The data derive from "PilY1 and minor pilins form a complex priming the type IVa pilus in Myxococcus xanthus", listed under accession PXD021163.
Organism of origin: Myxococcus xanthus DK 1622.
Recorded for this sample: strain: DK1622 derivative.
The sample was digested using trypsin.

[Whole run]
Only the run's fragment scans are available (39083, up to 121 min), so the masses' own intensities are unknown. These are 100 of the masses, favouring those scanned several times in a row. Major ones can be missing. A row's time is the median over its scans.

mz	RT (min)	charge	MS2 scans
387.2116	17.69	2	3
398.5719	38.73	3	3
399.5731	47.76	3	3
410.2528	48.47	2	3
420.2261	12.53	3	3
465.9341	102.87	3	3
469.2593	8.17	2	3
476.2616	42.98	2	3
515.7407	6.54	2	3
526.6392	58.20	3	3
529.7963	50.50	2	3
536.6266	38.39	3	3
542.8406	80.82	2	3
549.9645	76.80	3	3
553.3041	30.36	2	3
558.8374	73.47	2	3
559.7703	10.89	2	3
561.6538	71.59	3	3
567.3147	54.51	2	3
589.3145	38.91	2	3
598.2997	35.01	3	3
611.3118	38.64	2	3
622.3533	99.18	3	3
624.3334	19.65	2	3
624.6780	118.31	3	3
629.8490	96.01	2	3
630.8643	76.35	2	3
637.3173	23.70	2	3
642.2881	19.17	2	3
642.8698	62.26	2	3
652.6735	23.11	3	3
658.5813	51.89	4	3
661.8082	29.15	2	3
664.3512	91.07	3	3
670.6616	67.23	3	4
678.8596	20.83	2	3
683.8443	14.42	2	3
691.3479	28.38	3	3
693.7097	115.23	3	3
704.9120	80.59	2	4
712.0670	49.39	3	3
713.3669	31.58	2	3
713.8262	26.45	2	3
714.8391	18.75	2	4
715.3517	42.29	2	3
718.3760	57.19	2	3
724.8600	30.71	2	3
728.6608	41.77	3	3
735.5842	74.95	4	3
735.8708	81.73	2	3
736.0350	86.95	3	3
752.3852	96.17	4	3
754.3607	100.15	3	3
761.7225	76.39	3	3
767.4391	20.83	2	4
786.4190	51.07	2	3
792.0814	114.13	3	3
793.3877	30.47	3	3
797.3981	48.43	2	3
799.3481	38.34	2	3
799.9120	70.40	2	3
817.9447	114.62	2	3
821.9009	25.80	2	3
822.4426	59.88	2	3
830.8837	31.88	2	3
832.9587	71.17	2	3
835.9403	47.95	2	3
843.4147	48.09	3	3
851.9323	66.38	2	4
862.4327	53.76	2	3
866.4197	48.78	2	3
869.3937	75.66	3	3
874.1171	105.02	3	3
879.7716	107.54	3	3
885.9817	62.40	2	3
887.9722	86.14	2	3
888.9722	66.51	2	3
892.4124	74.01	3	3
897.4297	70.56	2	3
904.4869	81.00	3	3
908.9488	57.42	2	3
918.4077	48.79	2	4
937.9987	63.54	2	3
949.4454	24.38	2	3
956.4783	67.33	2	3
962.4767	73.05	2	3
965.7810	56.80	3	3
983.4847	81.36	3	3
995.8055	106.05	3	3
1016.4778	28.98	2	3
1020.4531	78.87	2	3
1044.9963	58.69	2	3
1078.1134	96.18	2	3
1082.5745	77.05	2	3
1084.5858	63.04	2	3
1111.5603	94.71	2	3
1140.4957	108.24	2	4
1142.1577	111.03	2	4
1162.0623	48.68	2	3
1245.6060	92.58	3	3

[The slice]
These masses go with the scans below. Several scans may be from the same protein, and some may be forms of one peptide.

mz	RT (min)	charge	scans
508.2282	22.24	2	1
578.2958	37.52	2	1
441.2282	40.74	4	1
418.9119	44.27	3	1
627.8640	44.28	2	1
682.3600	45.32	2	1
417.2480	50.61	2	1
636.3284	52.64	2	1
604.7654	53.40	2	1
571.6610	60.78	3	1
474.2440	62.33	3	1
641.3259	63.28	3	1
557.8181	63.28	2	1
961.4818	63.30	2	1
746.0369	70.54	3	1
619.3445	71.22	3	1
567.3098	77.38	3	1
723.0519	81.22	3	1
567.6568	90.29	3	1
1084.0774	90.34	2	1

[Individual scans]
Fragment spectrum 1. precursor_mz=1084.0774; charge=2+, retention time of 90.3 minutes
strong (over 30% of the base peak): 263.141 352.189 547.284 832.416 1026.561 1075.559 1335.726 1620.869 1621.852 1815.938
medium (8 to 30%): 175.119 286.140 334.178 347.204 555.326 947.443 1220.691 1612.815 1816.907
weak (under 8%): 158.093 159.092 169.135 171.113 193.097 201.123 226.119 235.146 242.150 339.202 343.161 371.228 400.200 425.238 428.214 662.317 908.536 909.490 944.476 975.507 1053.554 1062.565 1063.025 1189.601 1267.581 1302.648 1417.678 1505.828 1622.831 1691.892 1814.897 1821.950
Annotation: 175.119 -> y1, 347.204 -> y3, 547.284 -> y5, 662.317 -> y6, 832.416 -> y8, 947.443 -> y9, 1302.648 -> y12, 1612.815 -> y15, 1026.561 -> y19²⁺, 286.140 -> b3, 555.326 -> b5, 1220.691 -> b11, 1335.726 -> b12, 1505.828 -> b14, 1620.869 -> b15, 1691.892 -> b16, 158.093 -> y1-NH3, 201.123 -> a2, 1075.559 -> p-NH3²⁺, 171.113 -> int(LG)
Best match: DLGIRPVNILEDGLDAEATR
Estimated confidence: near certain, 99%
From: nicotinate phosphoribosyltransferase (MXAN_5575, Q1D0V9)

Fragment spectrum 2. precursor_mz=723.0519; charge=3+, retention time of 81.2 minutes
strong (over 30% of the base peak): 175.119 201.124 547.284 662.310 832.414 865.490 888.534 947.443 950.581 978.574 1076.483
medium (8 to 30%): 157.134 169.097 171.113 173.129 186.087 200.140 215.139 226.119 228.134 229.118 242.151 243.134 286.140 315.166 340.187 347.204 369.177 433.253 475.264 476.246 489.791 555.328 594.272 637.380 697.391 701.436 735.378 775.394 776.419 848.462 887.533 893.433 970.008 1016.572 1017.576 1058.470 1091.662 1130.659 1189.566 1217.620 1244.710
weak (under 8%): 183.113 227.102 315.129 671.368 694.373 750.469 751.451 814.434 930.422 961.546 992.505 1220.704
Same neutral mass as scan 1, at another charge, but 9 min earlier. Shared peaks include that scan's b5, b11, y1, y3, y5, y6, y8 and y9.
Annotation: 175.119 -> y1, 347.204 -> y3, 476.246 -> y4, 547.284 -> y5, 662.310 -> y6, 775.394 -> y7, 832.414 -> y8, 947.443 -> y9, 1076.483 -> y10, 1189.566 -> y11, 970.008 -> y18²⁺, 229.118 -> b2, 286.140 -> b3, 555.328 -> b5, 751.451 -> b7, 865.490 -> b8, 433.253 -> b8²⁺, 978.574 -> b9, 489.791 -> b9²⁺, 1091.662 -> b10, 1220.704 -> b11, 930.422 -> y9-NH3, 1058.470 -> y10-H2O, 848.462 -> b8-NH3, 961.546 -> b9-NH3, 201.124 -> a2, 950.581 -> a9, 171.113 -> int(LG), 200.140 -> int(NI-CO), 215.139 -> int(LE-CO), 228.134 -> int(NI), 243.134 -> int(LE)
Best match: DLGIRPVNILEDGLDAEATR
Estimated confidence: near certain, 99%
From: nicotinate phosphoribosyltransferase (MXAN_5575, Q1D0V9)

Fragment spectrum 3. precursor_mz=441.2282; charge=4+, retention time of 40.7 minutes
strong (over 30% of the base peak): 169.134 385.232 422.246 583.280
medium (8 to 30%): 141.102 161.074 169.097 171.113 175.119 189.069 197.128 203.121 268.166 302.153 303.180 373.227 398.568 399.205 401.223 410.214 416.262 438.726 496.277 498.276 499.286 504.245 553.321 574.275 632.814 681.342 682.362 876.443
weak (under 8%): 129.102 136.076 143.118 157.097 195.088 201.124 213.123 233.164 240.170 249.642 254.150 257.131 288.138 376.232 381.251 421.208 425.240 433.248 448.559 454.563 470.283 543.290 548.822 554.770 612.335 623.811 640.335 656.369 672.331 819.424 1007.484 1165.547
Annotation: 175.119 -> y1, 303.180 -> y2, 416.262 -> y3, 553.321 -> y4, 682.362 -> y5, 819.424 -> y6, 410.214 -> y6²⁺, 876.443 -> y7, 438.726 -> y7²⁺, 1007.484 -> y8, 504.245 -> y8²⁺, 554.770 -> y9²⁺, 1165.547 -> y10, 583.280 -> y10²⁺, 632.814 -> y11²⁺, 681.342 -> y12²⁺, 454.563 -> y12³⁺, 171.113 -> b2, 302.153 -> b3, 401.223 -> b4, 498.276 -> b5, 574.275 -> y10-H2O²⁺, 623.811 -> y11-H2O²⁺, 672.331 -> y12-H2O²⁺, 143.118 -> a2, 373.227 -> a4, 470.283 -> a5, 129.102 -> int(VG-CO), 157.097 -> int(VG), 161.074 -> int(GM-CO), 169.134 -> int(VP-CO), 189.069 -> int(GM), 195.088 -> int(GH), 197.128 -> int(VP), 254.150 -> int(PVG), 288.138 -> int(GMV)
Best match: LGMVPVGTMGHEHIQR
Estimated confidence: near certain, 99%
From: nicotinate phosphoribosyltransferase (MXAN_5575, Q1D0V9)

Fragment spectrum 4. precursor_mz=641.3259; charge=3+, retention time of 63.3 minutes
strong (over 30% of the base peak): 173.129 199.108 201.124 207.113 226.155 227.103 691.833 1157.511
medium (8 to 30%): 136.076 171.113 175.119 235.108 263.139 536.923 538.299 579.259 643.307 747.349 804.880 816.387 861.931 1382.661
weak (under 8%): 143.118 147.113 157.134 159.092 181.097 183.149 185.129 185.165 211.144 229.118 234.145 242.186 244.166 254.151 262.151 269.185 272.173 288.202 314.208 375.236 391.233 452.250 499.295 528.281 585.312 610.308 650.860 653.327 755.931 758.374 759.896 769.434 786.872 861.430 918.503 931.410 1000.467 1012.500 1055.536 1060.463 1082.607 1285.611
Annotation: 175.119 -> y1, 262.151 -> y2, 375.236 -> y3, 538.299 -> y4, 653.327 -> y5, 816.387 -> y6, 931.410 -> y7, 1060.463 -> y8, 1157.511 -> y9, 579.259 -> y9²⁺, 1285.611 -> y10, 643.307 -> y10²⁺, 1382.661 -> y11, 691.833 -> y11²⁺, 804.880 -> y13²⁺, 536.923 -> y13³⁺, 861.430 -> y14²⁺, 201.124 -> b2, 314.208 -> b3, 747.349 -> y12-H2O²⁺, 173.129 -> a2, 183.149 -> int(IP-CO), 199.108 -> int(PE-CO), 211.144 -> int(IP), 226.155 -> int(PK), 227.103 -> int(PE), 452.250 -> int(PEPK), 136.076 -> imm. Y
Best match: SLIPEPKPEDYDYLSR
Estimated confidence: near certain, 99%
From: nicotinate phosphoribosyltransferase (MXAN_5575, Q1D0V9)

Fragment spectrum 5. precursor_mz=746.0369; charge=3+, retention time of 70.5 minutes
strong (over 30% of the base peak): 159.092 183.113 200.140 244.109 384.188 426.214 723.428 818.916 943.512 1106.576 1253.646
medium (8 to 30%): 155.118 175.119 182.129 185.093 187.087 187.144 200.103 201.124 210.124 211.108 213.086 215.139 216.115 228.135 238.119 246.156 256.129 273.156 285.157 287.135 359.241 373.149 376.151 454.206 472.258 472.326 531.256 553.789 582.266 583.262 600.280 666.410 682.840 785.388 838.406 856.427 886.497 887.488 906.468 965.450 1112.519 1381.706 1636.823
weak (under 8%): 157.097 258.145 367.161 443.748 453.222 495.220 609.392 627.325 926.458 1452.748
Annotation: 175.119 -> y1, 246.156 -> y2, 359.241 -> y3, 472.326 -> y4, 609.392 -> y5, 666.410 -> y6, 723.428 -> y7, 886.497 -> y8, 443.748 -> y8²⁺, 943.512 -> y9, 472.258 -> y9²⁺, 1106.576 -> y10, 553.789 -> y10²⁺, 1253.646 -> y11, 627.325 -> y11²⁺, 1381.706 -> y12, 1452.748 -> y13, 1636.823 -> y15, 818.916 -> y15²⁺, 228.135 -> b2, 285.157 -> b3, 600.280 -> b5, 682.840 -> y12-NH3²⁺, 210.124 -> b2-H2O, 211.108 -> b2-NH3, 453.222 -> b4-H2O, 454.206 -> b4-NH3, 582.266 -> b5-H2O, 965.450 -> b9-H2O, 1112.519 -> b10-H2O, 200.140 -> a2, 157.097 -> int(VG), 185.093 -> int(PS), 200.103 -> int(AQ), 216.115 -> int(GW-CO), 238.119 -> int(PSA-H2O), 244.109 -> int(GW), 256.129 -> int(PSA), 287.135 -> int(SAQ), 373.149 -> int(GWE), 384.188 -> int(PSAQ), 531.256 -> int(PSAQF), 159.092 -> imm. W
Best match: QVGWEPSAQFYGYGGHIIAR
Estimated confidence: near certain, 99%
From: nicotinate phosphoribosyltransferase (MXAN_5575, Q1D0V9)

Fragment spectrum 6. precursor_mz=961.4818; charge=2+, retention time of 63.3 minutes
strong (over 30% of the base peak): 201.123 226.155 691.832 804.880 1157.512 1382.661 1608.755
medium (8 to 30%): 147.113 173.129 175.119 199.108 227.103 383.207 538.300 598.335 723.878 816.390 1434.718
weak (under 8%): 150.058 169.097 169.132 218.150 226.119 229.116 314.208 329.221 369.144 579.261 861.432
The same neutral mass as scan 4, at another charge and at about the same time. Shared peaks include scan 4's y4, y6, y9, y9²⁺, y11, y11²⁺, y13²⁺ and y14²⁺.
Annotation: 175.119 -> y1, 538.300 -> y4, 816.390 -> y6, 1157.512 -> y9, 579.261 -> y9²⁺, 1382.661 -> y11, 691.832 -> y11²⁺, 1608.755 -> y13, 804.880 -> y13²⁺, 861.432 -> y14²⁺, 201.123 -> b2, 314.208 -> b3, 173.129 -> a2, 199.108 -> int(PE-CO), 226.155 -> int(PK), 227.103 -> int(PE)
Best match: SLIPEPKPEDYDYLSR
Estimated confidence: very likely, 90%
From: nicotinate phosphoribosyltransferase (MXAN_5575, Q1D0V9)

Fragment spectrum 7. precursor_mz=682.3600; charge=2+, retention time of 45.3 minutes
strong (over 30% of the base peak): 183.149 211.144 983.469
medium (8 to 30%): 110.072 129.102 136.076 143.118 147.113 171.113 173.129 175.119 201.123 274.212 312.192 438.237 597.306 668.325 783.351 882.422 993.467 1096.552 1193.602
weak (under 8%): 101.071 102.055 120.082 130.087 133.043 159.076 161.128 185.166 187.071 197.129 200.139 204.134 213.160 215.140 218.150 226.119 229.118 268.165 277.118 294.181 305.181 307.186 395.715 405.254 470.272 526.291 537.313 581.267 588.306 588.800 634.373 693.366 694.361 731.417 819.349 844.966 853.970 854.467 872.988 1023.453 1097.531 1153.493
Annotation: 147.113 -> y1, 218.150 -> y2, 438.237 -> y4, 668.325 -> y6, 783.351 -> y7, 882.422 -> y8, 983.469 -> y9, 1096.552 -> y10, 1193.602 -> y11, 597.306 -> y11²⁺, 171.113 -> b2, 268.165 -> b3, 129.102 -> y1-H2O, 130.087 -> y1-NH3, 200.139 -> y2-H2O, 201.123 -> y2-NH3, 588.306 -> y11-H2O²⁺, 143.118 -> a2, 159.076 -> int(EG-CO), 183.149 -> int(PI-CO), 187.071 -> int(EG), 197.129 -> int(VP), 211.144 -> int(PI), 215.140 -> int(IT), 294.181 -> int(PIT-H2O), 312.192 -> int(PIT), 526.291 -> int(PITVD), 102.055 -> imm. E, 136.076 -> imm. Y
Best match: AVPITVDTEGYAK
Estimated confidence: near certain, 99%
From: nicotinate phosphoribosyltransferase (MXAN_5575, Q1D0V9)

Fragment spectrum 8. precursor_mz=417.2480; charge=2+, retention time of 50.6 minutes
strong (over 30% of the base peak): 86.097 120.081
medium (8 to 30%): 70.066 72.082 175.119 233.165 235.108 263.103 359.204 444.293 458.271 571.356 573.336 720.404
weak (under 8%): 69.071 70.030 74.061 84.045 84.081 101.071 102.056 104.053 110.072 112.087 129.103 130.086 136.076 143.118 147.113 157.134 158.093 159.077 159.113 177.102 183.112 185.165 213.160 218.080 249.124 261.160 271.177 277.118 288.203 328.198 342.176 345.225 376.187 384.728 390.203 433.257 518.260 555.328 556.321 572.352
Annotation: 175.119 -> y1, 288.203 -> y2, 345.225 -> y3, 444.293 -> y4, 573.336 -> y5, 720.404 -> y6, 261.160 -> b2, 390.203 -> b3, 158.093 -> y1-NH3, 271.177 -> y2-NH3, 328.198 -> y3-NH3, 555.328 -> y5-H2O, 233.165 -> a2, 249.124 -> int(FE-CO), 277.118 -> int(FE), 376.187 -> int(FEV), 72.082 -> imm. V, 84.045 -> imm. E-H2O, 86.097 -> imm. L/I, 102.056 -> imm. E, 112.087 -> imm. R-NH3, 120.081 -> imm. F
Best match: IFEVGLR
Estimated confidence: near certain, 99%
From: nicotinate phosphoribosyltransferase (MXAN_5575, Q1D0V9)

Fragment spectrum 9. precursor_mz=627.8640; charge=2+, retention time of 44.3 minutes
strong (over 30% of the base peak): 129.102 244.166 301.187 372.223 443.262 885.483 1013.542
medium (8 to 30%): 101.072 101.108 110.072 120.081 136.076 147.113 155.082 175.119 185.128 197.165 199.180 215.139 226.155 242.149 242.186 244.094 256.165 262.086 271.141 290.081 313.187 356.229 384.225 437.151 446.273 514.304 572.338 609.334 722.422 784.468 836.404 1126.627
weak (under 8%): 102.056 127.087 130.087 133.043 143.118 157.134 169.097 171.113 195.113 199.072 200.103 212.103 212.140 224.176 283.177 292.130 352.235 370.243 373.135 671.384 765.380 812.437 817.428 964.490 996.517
Annotation: 175.119 -> y1, 446.273 -> y4, 609.334 -> y5, 722.422 -> y6, 885.483 -> y7, 1013.542 -> y8, 1126.627 -> y9, 242.186 -> b2, 370.243 -> b3, 996.517 -> y8-NH3, 224.176 -> b2-H2O, 352.235 -> b3-H2O, 101.108 -> a1, 101.072 -> imm. Q, 136.076 -> imm. Y
Best match: KLQYLYAVTR
Estimated confidence: near certain, 99%
From: nicotinate phosphoribosyltransferase (MXAN_5575, Q1D0V9)

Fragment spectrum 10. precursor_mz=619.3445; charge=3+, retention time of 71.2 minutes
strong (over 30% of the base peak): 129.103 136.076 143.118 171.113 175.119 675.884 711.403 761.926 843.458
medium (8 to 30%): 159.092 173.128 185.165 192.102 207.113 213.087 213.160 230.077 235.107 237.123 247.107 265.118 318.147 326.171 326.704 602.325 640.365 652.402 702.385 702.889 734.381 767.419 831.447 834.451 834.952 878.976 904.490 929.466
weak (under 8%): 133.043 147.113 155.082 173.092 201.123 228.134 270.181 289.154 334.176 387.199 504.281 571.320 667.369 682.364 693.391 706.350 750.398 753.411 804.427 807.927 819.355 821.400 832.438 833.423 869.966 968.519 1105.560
Annotation: 175.119 -> y1, 652.402 -> y5, 326.704 -> y5²⁺, 640.365 -> y11²⁺, 675.884 -> y12²⁺, 711.403 -> y13²⁺, 761.926 -> y14²⁺, 843.458 -> y15²⁺, 878.976 -> y16²⁺, 171.113 -> b2, 334.176 -> b3, 750.398 -> y6-NH3, 667.369 -> y12-NH3²⁺, 702.889 -> y13-NH3²⁺, 753.411 -> y14-NH3²⁺, 834.451 -> y15-H2O²⁺, 834.952 -> y15-NH3²⁺, 869.966 -> y16-H2O²⁺, 143.118 -> a2, 155.082 -> int(TA-H2O), 173.092 -> int(TA), 185.165 -> int(LV-CO), 207.113 -> int(AY-CO), 213.160 -> int(LV), 235.107 -> int(AY), 237.123 -> int(YT-CO), 247.107 -> int(YT-H2O), 265.118 -> int(YT), 136.076 -> imm. Y
Best match: VAYTAATQALVDALHRR
Estimated confidence: near certain, 99%
From: nicotinate phosphoribosyltransferase (MXAN_5575, Q1D0V9)

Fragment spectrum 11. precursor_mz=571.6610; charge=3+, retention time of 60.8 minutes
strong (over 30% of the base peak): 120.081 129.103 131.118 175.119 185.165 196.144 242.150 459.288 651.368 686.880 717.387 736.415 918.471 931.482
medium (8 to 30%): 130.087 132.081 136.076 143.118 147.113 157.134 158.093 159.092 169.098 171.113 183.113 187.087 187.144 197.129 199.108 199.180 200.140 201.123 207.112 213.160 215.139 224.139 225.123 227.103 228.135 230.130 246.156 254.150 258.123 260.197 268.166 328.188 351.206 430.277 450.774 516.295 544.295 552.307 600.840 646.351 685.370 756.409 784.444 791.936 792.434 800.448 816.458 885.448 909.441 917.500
Annotation: 175.119 -> y1, 246.156 -> y2, 430.277 -> y4, 351.206 -> y6²⁺, 544.295 -> y10²⁺, 600.840 -> y11²⁺, 651.368 -> y12²⁺, 686.880 -> y13²⁺, 736.415 -> y14²⁺, 800.448 -> y15²⁺, 242.150 -> b2, 158.093 -> y1-NH3, 885.448 -> y8-H2O, 791.936 -> y15-NH3²⁺, 224.139 -> b2-H2O, 225.123 -> b2-NH3, 792.434 -> y15-NH3²⁺ isotope
Best match: IQVATLALSDRDALAR
Estimated confidence: near certain, 99%
From: nicotinate phosphoribosyltransferase (MXAN_5575, Q1D0V9)

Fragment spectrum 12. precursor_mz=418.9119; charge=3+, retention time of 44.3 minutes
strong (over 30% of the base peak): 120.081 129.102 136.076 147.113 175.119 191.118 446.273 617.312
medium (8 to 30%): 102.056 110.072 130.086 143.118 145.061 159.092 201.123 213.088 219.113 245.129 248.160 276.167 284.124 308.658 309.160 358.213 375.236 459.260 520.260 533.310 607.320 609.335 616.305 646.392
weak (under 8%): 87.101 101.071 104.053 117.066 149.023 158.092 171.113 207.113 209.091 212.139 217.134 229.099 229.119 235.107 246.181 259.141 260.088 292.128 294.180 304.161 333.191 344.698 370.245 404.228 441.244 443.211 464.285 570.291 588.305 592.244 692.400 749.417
Same neutral mass as scan 9, at another charge and at about the same time. Shared peaks include that scan's b3, y1, y4 and y5.
Annotation: 175.119 -> y1, 276.167 -> y2, 375.236 -> y3, 446.273 -> y4, 609.335 -> y5, 370.245 -> b3, 533.310 -> b4, 646.392 -> b5, 158.092 -> y1-NH3, 259.141 -> y2-NH3, 358.213 -> y3-NH3, 101.071 -> imm. Q, 136.076 -> imm. Y
Best match: KLQYLYAVTR
Estimated confidence: near certain, 99%
From: nicotinate phosphoribosyltransferase (MXAN_5575, Q1D0V9)
Probably mixed in: SGDIGLFK (2+, m/z 418.73): 145.061 -> b2, 147.113 -> y1, 260.088 -> b3, 294.180 -> y2, 464.285 -> y4, 692.400 -> y6, 749.417 -> y7

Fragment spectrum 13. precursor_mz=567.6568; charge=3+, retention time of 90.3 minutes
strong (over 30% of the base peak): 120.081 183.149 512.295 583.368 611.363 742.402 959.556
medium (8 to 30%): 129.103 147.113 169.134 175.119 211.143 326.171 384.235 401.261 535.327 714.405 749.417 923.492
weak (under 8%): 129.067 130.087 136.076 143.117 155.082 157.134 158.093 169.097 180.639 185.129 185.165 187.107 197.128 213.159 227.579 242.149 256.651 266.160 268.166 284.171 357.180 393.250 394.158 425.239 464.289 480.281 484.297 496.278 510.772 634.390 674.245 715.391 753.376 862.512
Annotation: 147.113 -> y1, 393.250 -> y3, 197.128 -> y3²⁺, 464.289 -> y4, 535.327 -> y5, 268.166 -> y5²⁺, 634.390 -> y6, 749.417 -> y7, 862.512 -> y8, 959.556 -> y9, 480.281 -> y9²⁺, 384.235 -> b4, 512.295 -> b5, 256.651 -> b5²⁺, 611.363 -> b6, 742.402 -> b7, 129.103 -> y1-H2O, 130.087 -> y1-NH3, 484.297 -> a5, 583.368 -> a6, 714.405 -> a7, 183.149 -> int(PL-CO), 211.143 -> int(PL), 242.149 -> int(LQ), 326.171 -> int(PLD), 425.239 -> int(PLDV), 496.278 -> int(PLDVA), 120.081 -> imm. F
Best match: RGGLQVMPLDVAAFVK
Estimated confidence: near certain, 99%
From: nicotinate phosphoribosyltransferase (MXAN_5575, Q1D0V9)

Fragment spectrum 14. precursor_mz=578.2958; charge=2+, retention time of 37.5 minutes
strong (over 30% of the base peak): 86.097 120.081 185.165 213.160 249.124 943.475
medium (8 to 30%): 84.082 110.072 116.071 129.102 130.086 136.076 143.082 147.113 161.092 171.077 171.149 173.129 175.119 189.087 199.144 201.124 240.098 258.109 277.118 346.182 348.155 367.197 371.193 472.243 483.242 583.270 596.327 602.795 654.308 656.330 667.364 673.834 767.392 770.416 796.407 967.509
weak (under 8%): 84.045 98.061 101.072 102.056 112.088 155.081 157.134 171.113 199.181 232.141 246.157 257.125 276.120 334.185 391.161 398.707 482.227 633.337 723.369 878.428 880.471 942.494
Annotation: 147.113 -> y1, 367.197 -> y3, 482.227 -> y4, 583.270 -> y5, 654.308 -> y6, 767.392 -> y7, 880.471 -> y8, 967.509 -> y9, 189.087 -> b2, 276.120 -> b3, 129.102 -> y1-H2O, 130.086 -> y1-NH3, 171.077 -> b2-H2O, 258.109 -> b3-H2O, 371.193 -> b4-H2O, 161.092 -> a2, 84.082 -> imm. K-NH3, 86.097 -> imm. L/I, 136.076 -> imm. Y
Best match: STSLLATDGYK
Estimated confidence: very likely, 90%
From: nicotinate phosphoribosyltransferase (MXAN_5575, Q1D0V9)

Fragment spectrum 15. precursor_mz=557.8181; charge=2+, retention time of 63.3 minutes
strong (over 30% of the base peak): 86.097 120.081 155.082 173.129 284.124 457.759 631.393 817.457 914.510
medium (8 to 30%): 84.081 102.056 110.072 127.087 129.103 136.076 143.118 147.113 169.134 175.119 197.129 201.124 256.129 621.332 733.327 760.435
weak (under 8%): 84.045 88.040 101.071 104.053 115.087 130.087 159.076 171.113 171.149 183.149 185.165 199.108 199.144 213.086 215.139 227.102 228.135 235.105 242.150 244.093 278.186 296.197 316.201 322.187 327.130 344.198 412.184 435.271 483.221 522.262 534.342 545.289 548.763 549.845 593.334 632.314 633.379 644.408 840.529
Annotation: 175.119 -> y1, 322.187 -> y2, 435.271 -> y3, 534.342 -> y4, 631.393 -> y5, 316.201 -> y5²⁺, 760.435 -> y6, 817.457 -> y7, 914.510 -> y8, 457.759 -> y8²⁺, 201.124 -> b2, 173.129 -> a2, 127.087 -> int(PG-CO), 155.082 -> int(PG), 169.134 -> int(PV-CO), 197.129 -> int(PV), 199.108 -> int(EP-CO), 227.102 -> int(EP), 284.124 -> int(PGE), 593.334 -> int(PGEPVL), 84.045 -> imm. E-H2O, 86.097 -> imm. L/I, 102.056 -> imm. E, 120.081 -> imm. F
Best match: SIPGEPVLFR
Estimated confidence: near certain, 99%
From: nicotinate phosphoribosyltransferase (MXAN_5575, Q1D0V9)

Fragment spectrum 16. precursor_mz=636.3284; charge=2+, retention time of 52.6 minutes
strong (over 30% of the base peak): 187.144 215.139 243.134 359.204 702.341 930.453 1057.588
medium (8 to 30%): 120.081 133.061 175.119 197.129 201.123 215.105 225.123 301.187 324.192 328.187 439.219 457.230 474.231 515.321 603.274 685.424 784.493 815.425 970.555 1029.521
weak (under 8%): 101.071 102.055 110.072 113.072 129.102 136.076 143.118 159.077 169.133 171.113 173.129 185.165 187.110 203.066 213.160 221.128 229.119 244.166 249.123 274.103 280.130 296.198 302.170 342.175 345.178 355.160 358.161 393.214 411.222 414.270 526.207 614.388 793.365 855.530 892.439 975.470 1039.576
Annotation: 175.119 -> y1, 359.204 -> y3, 474.231 -> y4, 603.274 -> y5, 702.341 -> y6, 815.425 -> y7, 930.453 -> y8, 1029.521 -> y9, 243.134 -> b2, 457.230 -> b4, 342.175 -> y3-NH3, 225.123 -> b2-H2O, 324.192 -> b3-H2O, 439.219 -> b4-H2O, 102.055 -> a1, 215.139 -> a2, 185.165 -> int(LV-CO), 201.123 -> int(DI-CO), 213.160 -> int(LV), 229.119 -> int(DI), 328.187 -> int(LVD)
Best match: ELVDIVEDPSR
Estimated confidence: near certain, 99%
From: nicotinate phosphoribosyltransferase (MXAN_5575, Q1D0V9)
Probably mixed in: TLSDAVAVTLGPK (2+, m/z 636.37): 244.166 -> y2, 301.187 -> y3, 302.170 -> b3, 414.270 -> y4, 515.321 -> y5, 614.388 -> y6, 685.424 -> y7, 784.493 -> y8, 855.530 -> y9, 970.555 -> y10, 1057.588 -> y11

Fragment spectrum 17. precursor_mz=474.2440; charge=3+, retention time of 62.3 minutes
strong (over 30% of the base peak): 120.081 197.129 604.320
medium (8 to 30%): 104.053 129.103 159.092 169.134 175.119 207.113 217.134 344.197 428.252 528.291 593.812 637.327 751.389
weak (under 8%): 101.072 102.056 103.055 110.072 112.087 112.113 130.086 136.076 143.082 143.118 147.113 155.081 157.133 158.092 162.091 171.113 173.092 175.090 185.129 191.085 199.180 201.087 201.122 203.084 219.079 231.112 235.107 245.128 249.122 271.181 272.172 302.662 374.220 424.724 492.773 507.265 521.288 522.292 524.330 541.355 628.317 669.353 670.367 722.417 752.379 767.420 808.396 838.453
Annotation: 175.119 -> y1, 541.355 -> y4, 271.181 -> y4²⁺, 428.252 -> y7²⁺, 492.773 -> y8²⁺, 528.291 -> y9²⁺, 593.812 -> y10²⁺, 637.327 -> y11²⁺, 235.107 -> b2, 158.092 -> y1-NH3, 524.330 -> y4-NH3, 628.317 -> y11-H2O²⁺, 207.113 -> a2, 173.092 -> int(AE-CO), 175.090 -> int(MA-CO), 191.085 -> int(SM-CO), 201.087 -> int(AE), 203.084 -> int(MA), 219.079 -> int(SM), 102.056 -> imm. E, 104.053 -> imm. M, 112.087 -> imm. R-NH3, 120.081 -> imm. F, 159.092 -> imm. W
Best match: FSMAEAGWPLRR
Estimated confidence: near certain, 99%
From: nicotinate phosphoribosyltransferase (MXAN_5575, Q1D0V9)

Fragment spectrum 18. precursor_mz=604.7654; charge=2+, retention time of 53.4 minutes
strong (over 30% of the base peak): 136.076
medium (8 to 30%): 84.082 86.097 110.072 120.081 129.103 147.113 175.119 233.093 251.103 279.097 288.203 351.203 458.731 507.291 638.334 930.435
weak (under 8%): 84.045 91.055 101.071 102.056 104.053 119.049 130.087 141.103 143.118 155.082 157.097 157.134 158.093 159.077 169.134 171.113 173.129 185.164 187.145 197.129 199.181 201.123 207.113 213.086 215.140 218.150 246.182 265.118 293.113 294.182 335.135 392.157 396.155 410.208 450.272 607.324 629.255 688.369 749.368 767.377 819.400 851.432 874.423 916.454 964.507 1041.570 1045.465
Annotation: 147.113 -> y1, 294.182 -> y2, 351.203 -> y3, 450.272 -> y4, 507.291 -> y5, 638.334 -> y6, 767.377 -> y7, 930.435 -> y8, 1045.465 -> y9, 279.097 -> b2, 129.103 -> y1-H2O, 130.087 -> y1-NH3, 749.368 -> y7-H2O, 251.103 -> a2, 157.097 -> int(GV), 265.118 -> int(YE-CO), 293.113 -> int(YE), 84.045 -> imm. E-H2O, 84.082 -> imm. K-NH3, 102.056 -> imm. E, 104.053 -> imm. M, 120.081 -> imm. F, 136.076 -> imm. Y
Best match: YDYEMGVGFK
Estimated confidence: very likely, 90%
From: nicotinate phosphoribosyltransferase (MXAN_5575, Q1D0V9)

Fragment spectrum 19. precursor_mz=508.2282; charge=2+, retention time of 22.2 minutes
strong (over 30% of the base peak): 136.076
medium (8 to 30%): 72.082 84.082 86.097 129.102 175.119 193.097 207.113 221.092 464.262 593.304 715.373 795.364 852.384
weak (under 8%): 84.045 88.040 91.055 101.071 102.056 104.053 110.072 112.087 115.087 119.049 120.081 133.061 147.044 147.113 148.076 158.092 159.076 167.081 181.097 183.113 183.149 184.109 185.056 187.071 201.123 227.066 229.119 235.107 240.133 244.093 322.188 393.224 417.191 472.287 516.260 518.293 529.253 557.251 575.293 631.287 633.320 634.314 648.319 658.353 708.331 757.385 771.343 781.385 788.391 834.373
Annotation: 175.119 -> y1, 322.188 -> y2, 393.224 -> y3, 464.262 -> y4, 593.304 -> y5, 708.331 -> y6, 795.364 -> y7, 852.384 -> y8, 221.092 -> b2, 158.092 -> y1-NH3, 575.293 -> y5-H2O, 834.373 -> y8-H2O, 193.097 -> a2, 84.045 -> imm. E-H2O, 88.040 -> imm. D, 102.056 -> imm. E, 112.087 -> imm. R-NH3, 120.081 -> imm. F, 136.076 -> imm. Y
Best match: YGSDEAAFR
Estimated confidence: near certain, 99%
From: nicotinate phosphoribosyltransferase (MXAN_5575, Q1D0V9)

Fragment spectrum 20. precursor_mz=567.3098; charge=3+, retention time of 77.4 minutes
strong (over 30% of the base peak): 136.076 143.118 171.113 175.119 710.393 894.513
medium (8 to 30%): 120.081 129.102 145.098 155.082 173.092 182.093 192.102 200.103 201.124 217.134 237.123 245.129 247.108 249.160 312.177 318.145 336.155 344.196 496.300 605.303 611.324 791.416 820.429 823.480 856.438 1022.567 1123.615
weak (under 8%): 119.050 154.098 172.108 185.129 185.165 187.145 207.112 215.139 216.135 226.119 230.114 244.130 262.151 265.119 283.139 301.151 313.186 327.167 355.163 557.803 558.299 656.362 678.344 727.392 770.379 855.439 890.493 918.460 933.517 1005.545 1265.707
Against scan 10, this peptide measures about 156.10 Da lighter. Recurring here: scan 10's b2 and y1. Moved by the same mass: that scan's y5 to 496.300 (y4 here).
Annotation: 175.119 -> y1, 312.177 -> y2, 496.300 -> y4, 611.324 -> y5, 710.393 -> y6, 823.480 -> y7, 894.513 -> y8, 1022.567 -> y9, 1123.615 -> y10, 1265.707 -> y12, 171.113 -> b2, 678.344 -> b7, 1005.545 -> y9-NH3, 143.118 -> a2, 145.098 -> int(TA-CO), 155.082 -> int(TA-H2O), 172.108 -> int(QA-CO), 173.092 -> int(TA), 185.129 -> int(AL), 200.103 -> int(QA), 226.119 -> int(TAA-H2O), 230.114 -> int(TQ), 237.123 -> int(YT-CO), 244.130 -> int(TAA), 247.108 -> int(YT-H2O), 265.119 -> int(YT), 283.139 -> int(ATQ-H2O), 301.151 -> int(ATQ), 313.186 -> int(QAL), 318.145 -> int(AYT-H2O), 336.155 -> int(AYT), 136.076 -> imm. Y
Best match: VAYTAATQALVDALHR
Estimated confidence: near certain, 99%
From: nicotinate phosphoribosyltransferase (MXAN_5575, Q1D0V9)

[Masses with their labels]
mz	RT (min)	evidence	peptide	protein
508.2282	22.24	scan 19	YGSDEAAFR	nicotinate phosphoribosyltransferase (Q1D0V9)
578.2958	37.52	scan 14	STSLLATDGYK	nicotinate phosphoribosyltransferase (Q1D0V9)
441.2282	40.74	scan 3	LGMVPVGTMGHEHIQR	nicotinate phosphoribosyltransferase (Q1D0V9)
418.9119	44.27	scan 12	KLQYLYAVTR	nicotinate phosphoribosyltransferase (Q1D0V9)
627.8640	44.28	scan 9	KLQYLYAVTR	nicotinate phosphoribosyltransferase (Q1D0V9)
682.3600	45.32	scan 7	AVPITVDTEGYAK	nicotinate phosphoribosyltransferase (Q1D0V9)
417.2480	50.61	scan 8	IFEVGLR	nicotinate phosphoribosyltransferase (Q1D0V9)
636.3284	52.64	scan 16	ELVDIVEDPSR	nicotinate phosphoribosyltransferase (Q1D0V9)
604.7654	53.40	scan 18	YDYEMGVGFK	nicotinate phosphoribosyltransferase (Q1D0V9)
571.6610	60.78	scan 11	IQVATLALSDRDALAR	nicotinate phosphoribosyltransferase (Q1D0V9)
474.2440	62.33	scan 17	FSMAEAGWPLRR	nicotinate phosphoribosyltransferase (Q1D0V9)
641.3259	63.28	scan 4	SLIPEPKPEDYDYLSR	nicotinate phosphoribosyltransferase (Q1D0V9)
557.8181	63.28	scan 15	SIPGEPVLFR	nicotinate phosphoribosyltransferase (Q1D0V9)
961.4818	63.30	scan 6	SLIPEPKPEDYDYLSR	nicotinate phosphoribosyltransferase (Q1D0V9)
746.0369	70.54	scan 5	QVGWEPSAQFYGYGGHIIAR	nicotinate phosphoribosyltransferase (Q1D0V9)
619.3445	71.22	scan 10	VAYTAATQALVDALHRR	nicotinate phosphoribosyltransferase (Q1D0V9)
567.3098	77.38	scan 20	VAYTAATQALVDALHR	nicotinate phosphoribosyltransferase (Q1D0V9)
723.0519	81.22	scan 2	DLGIRPVNILEDGLDAEATR	nicotinate phosphoribosyltransferase (Q1D0V9)
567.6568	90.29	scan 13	RGGLQVMPLDVAAFVK	nicotinate phosphoribosyltransferase (Q1D0V9)
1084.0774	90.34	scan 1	DLGIRPVNILEDGLDAEATR	nicotinate phosphoribosyltransferase (Q1D0V9)

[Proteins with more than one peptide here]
- Scans 1, 2, 3, 4, 5, 6, 7, 8, 9, 10, 11, 12, 13, 14, 15, 16, 17, 18, 19 and 20: 17 peptides of nicotinate phosphoribosyltransferase (MXAN_5575, Q1D0V9). These scans cover residues 2-24, 33-74, 124-139, 164-176, 184-201, 233-257, 306-315, 318-337, 345-364, 402-411 and 458-474 of its 481 residues.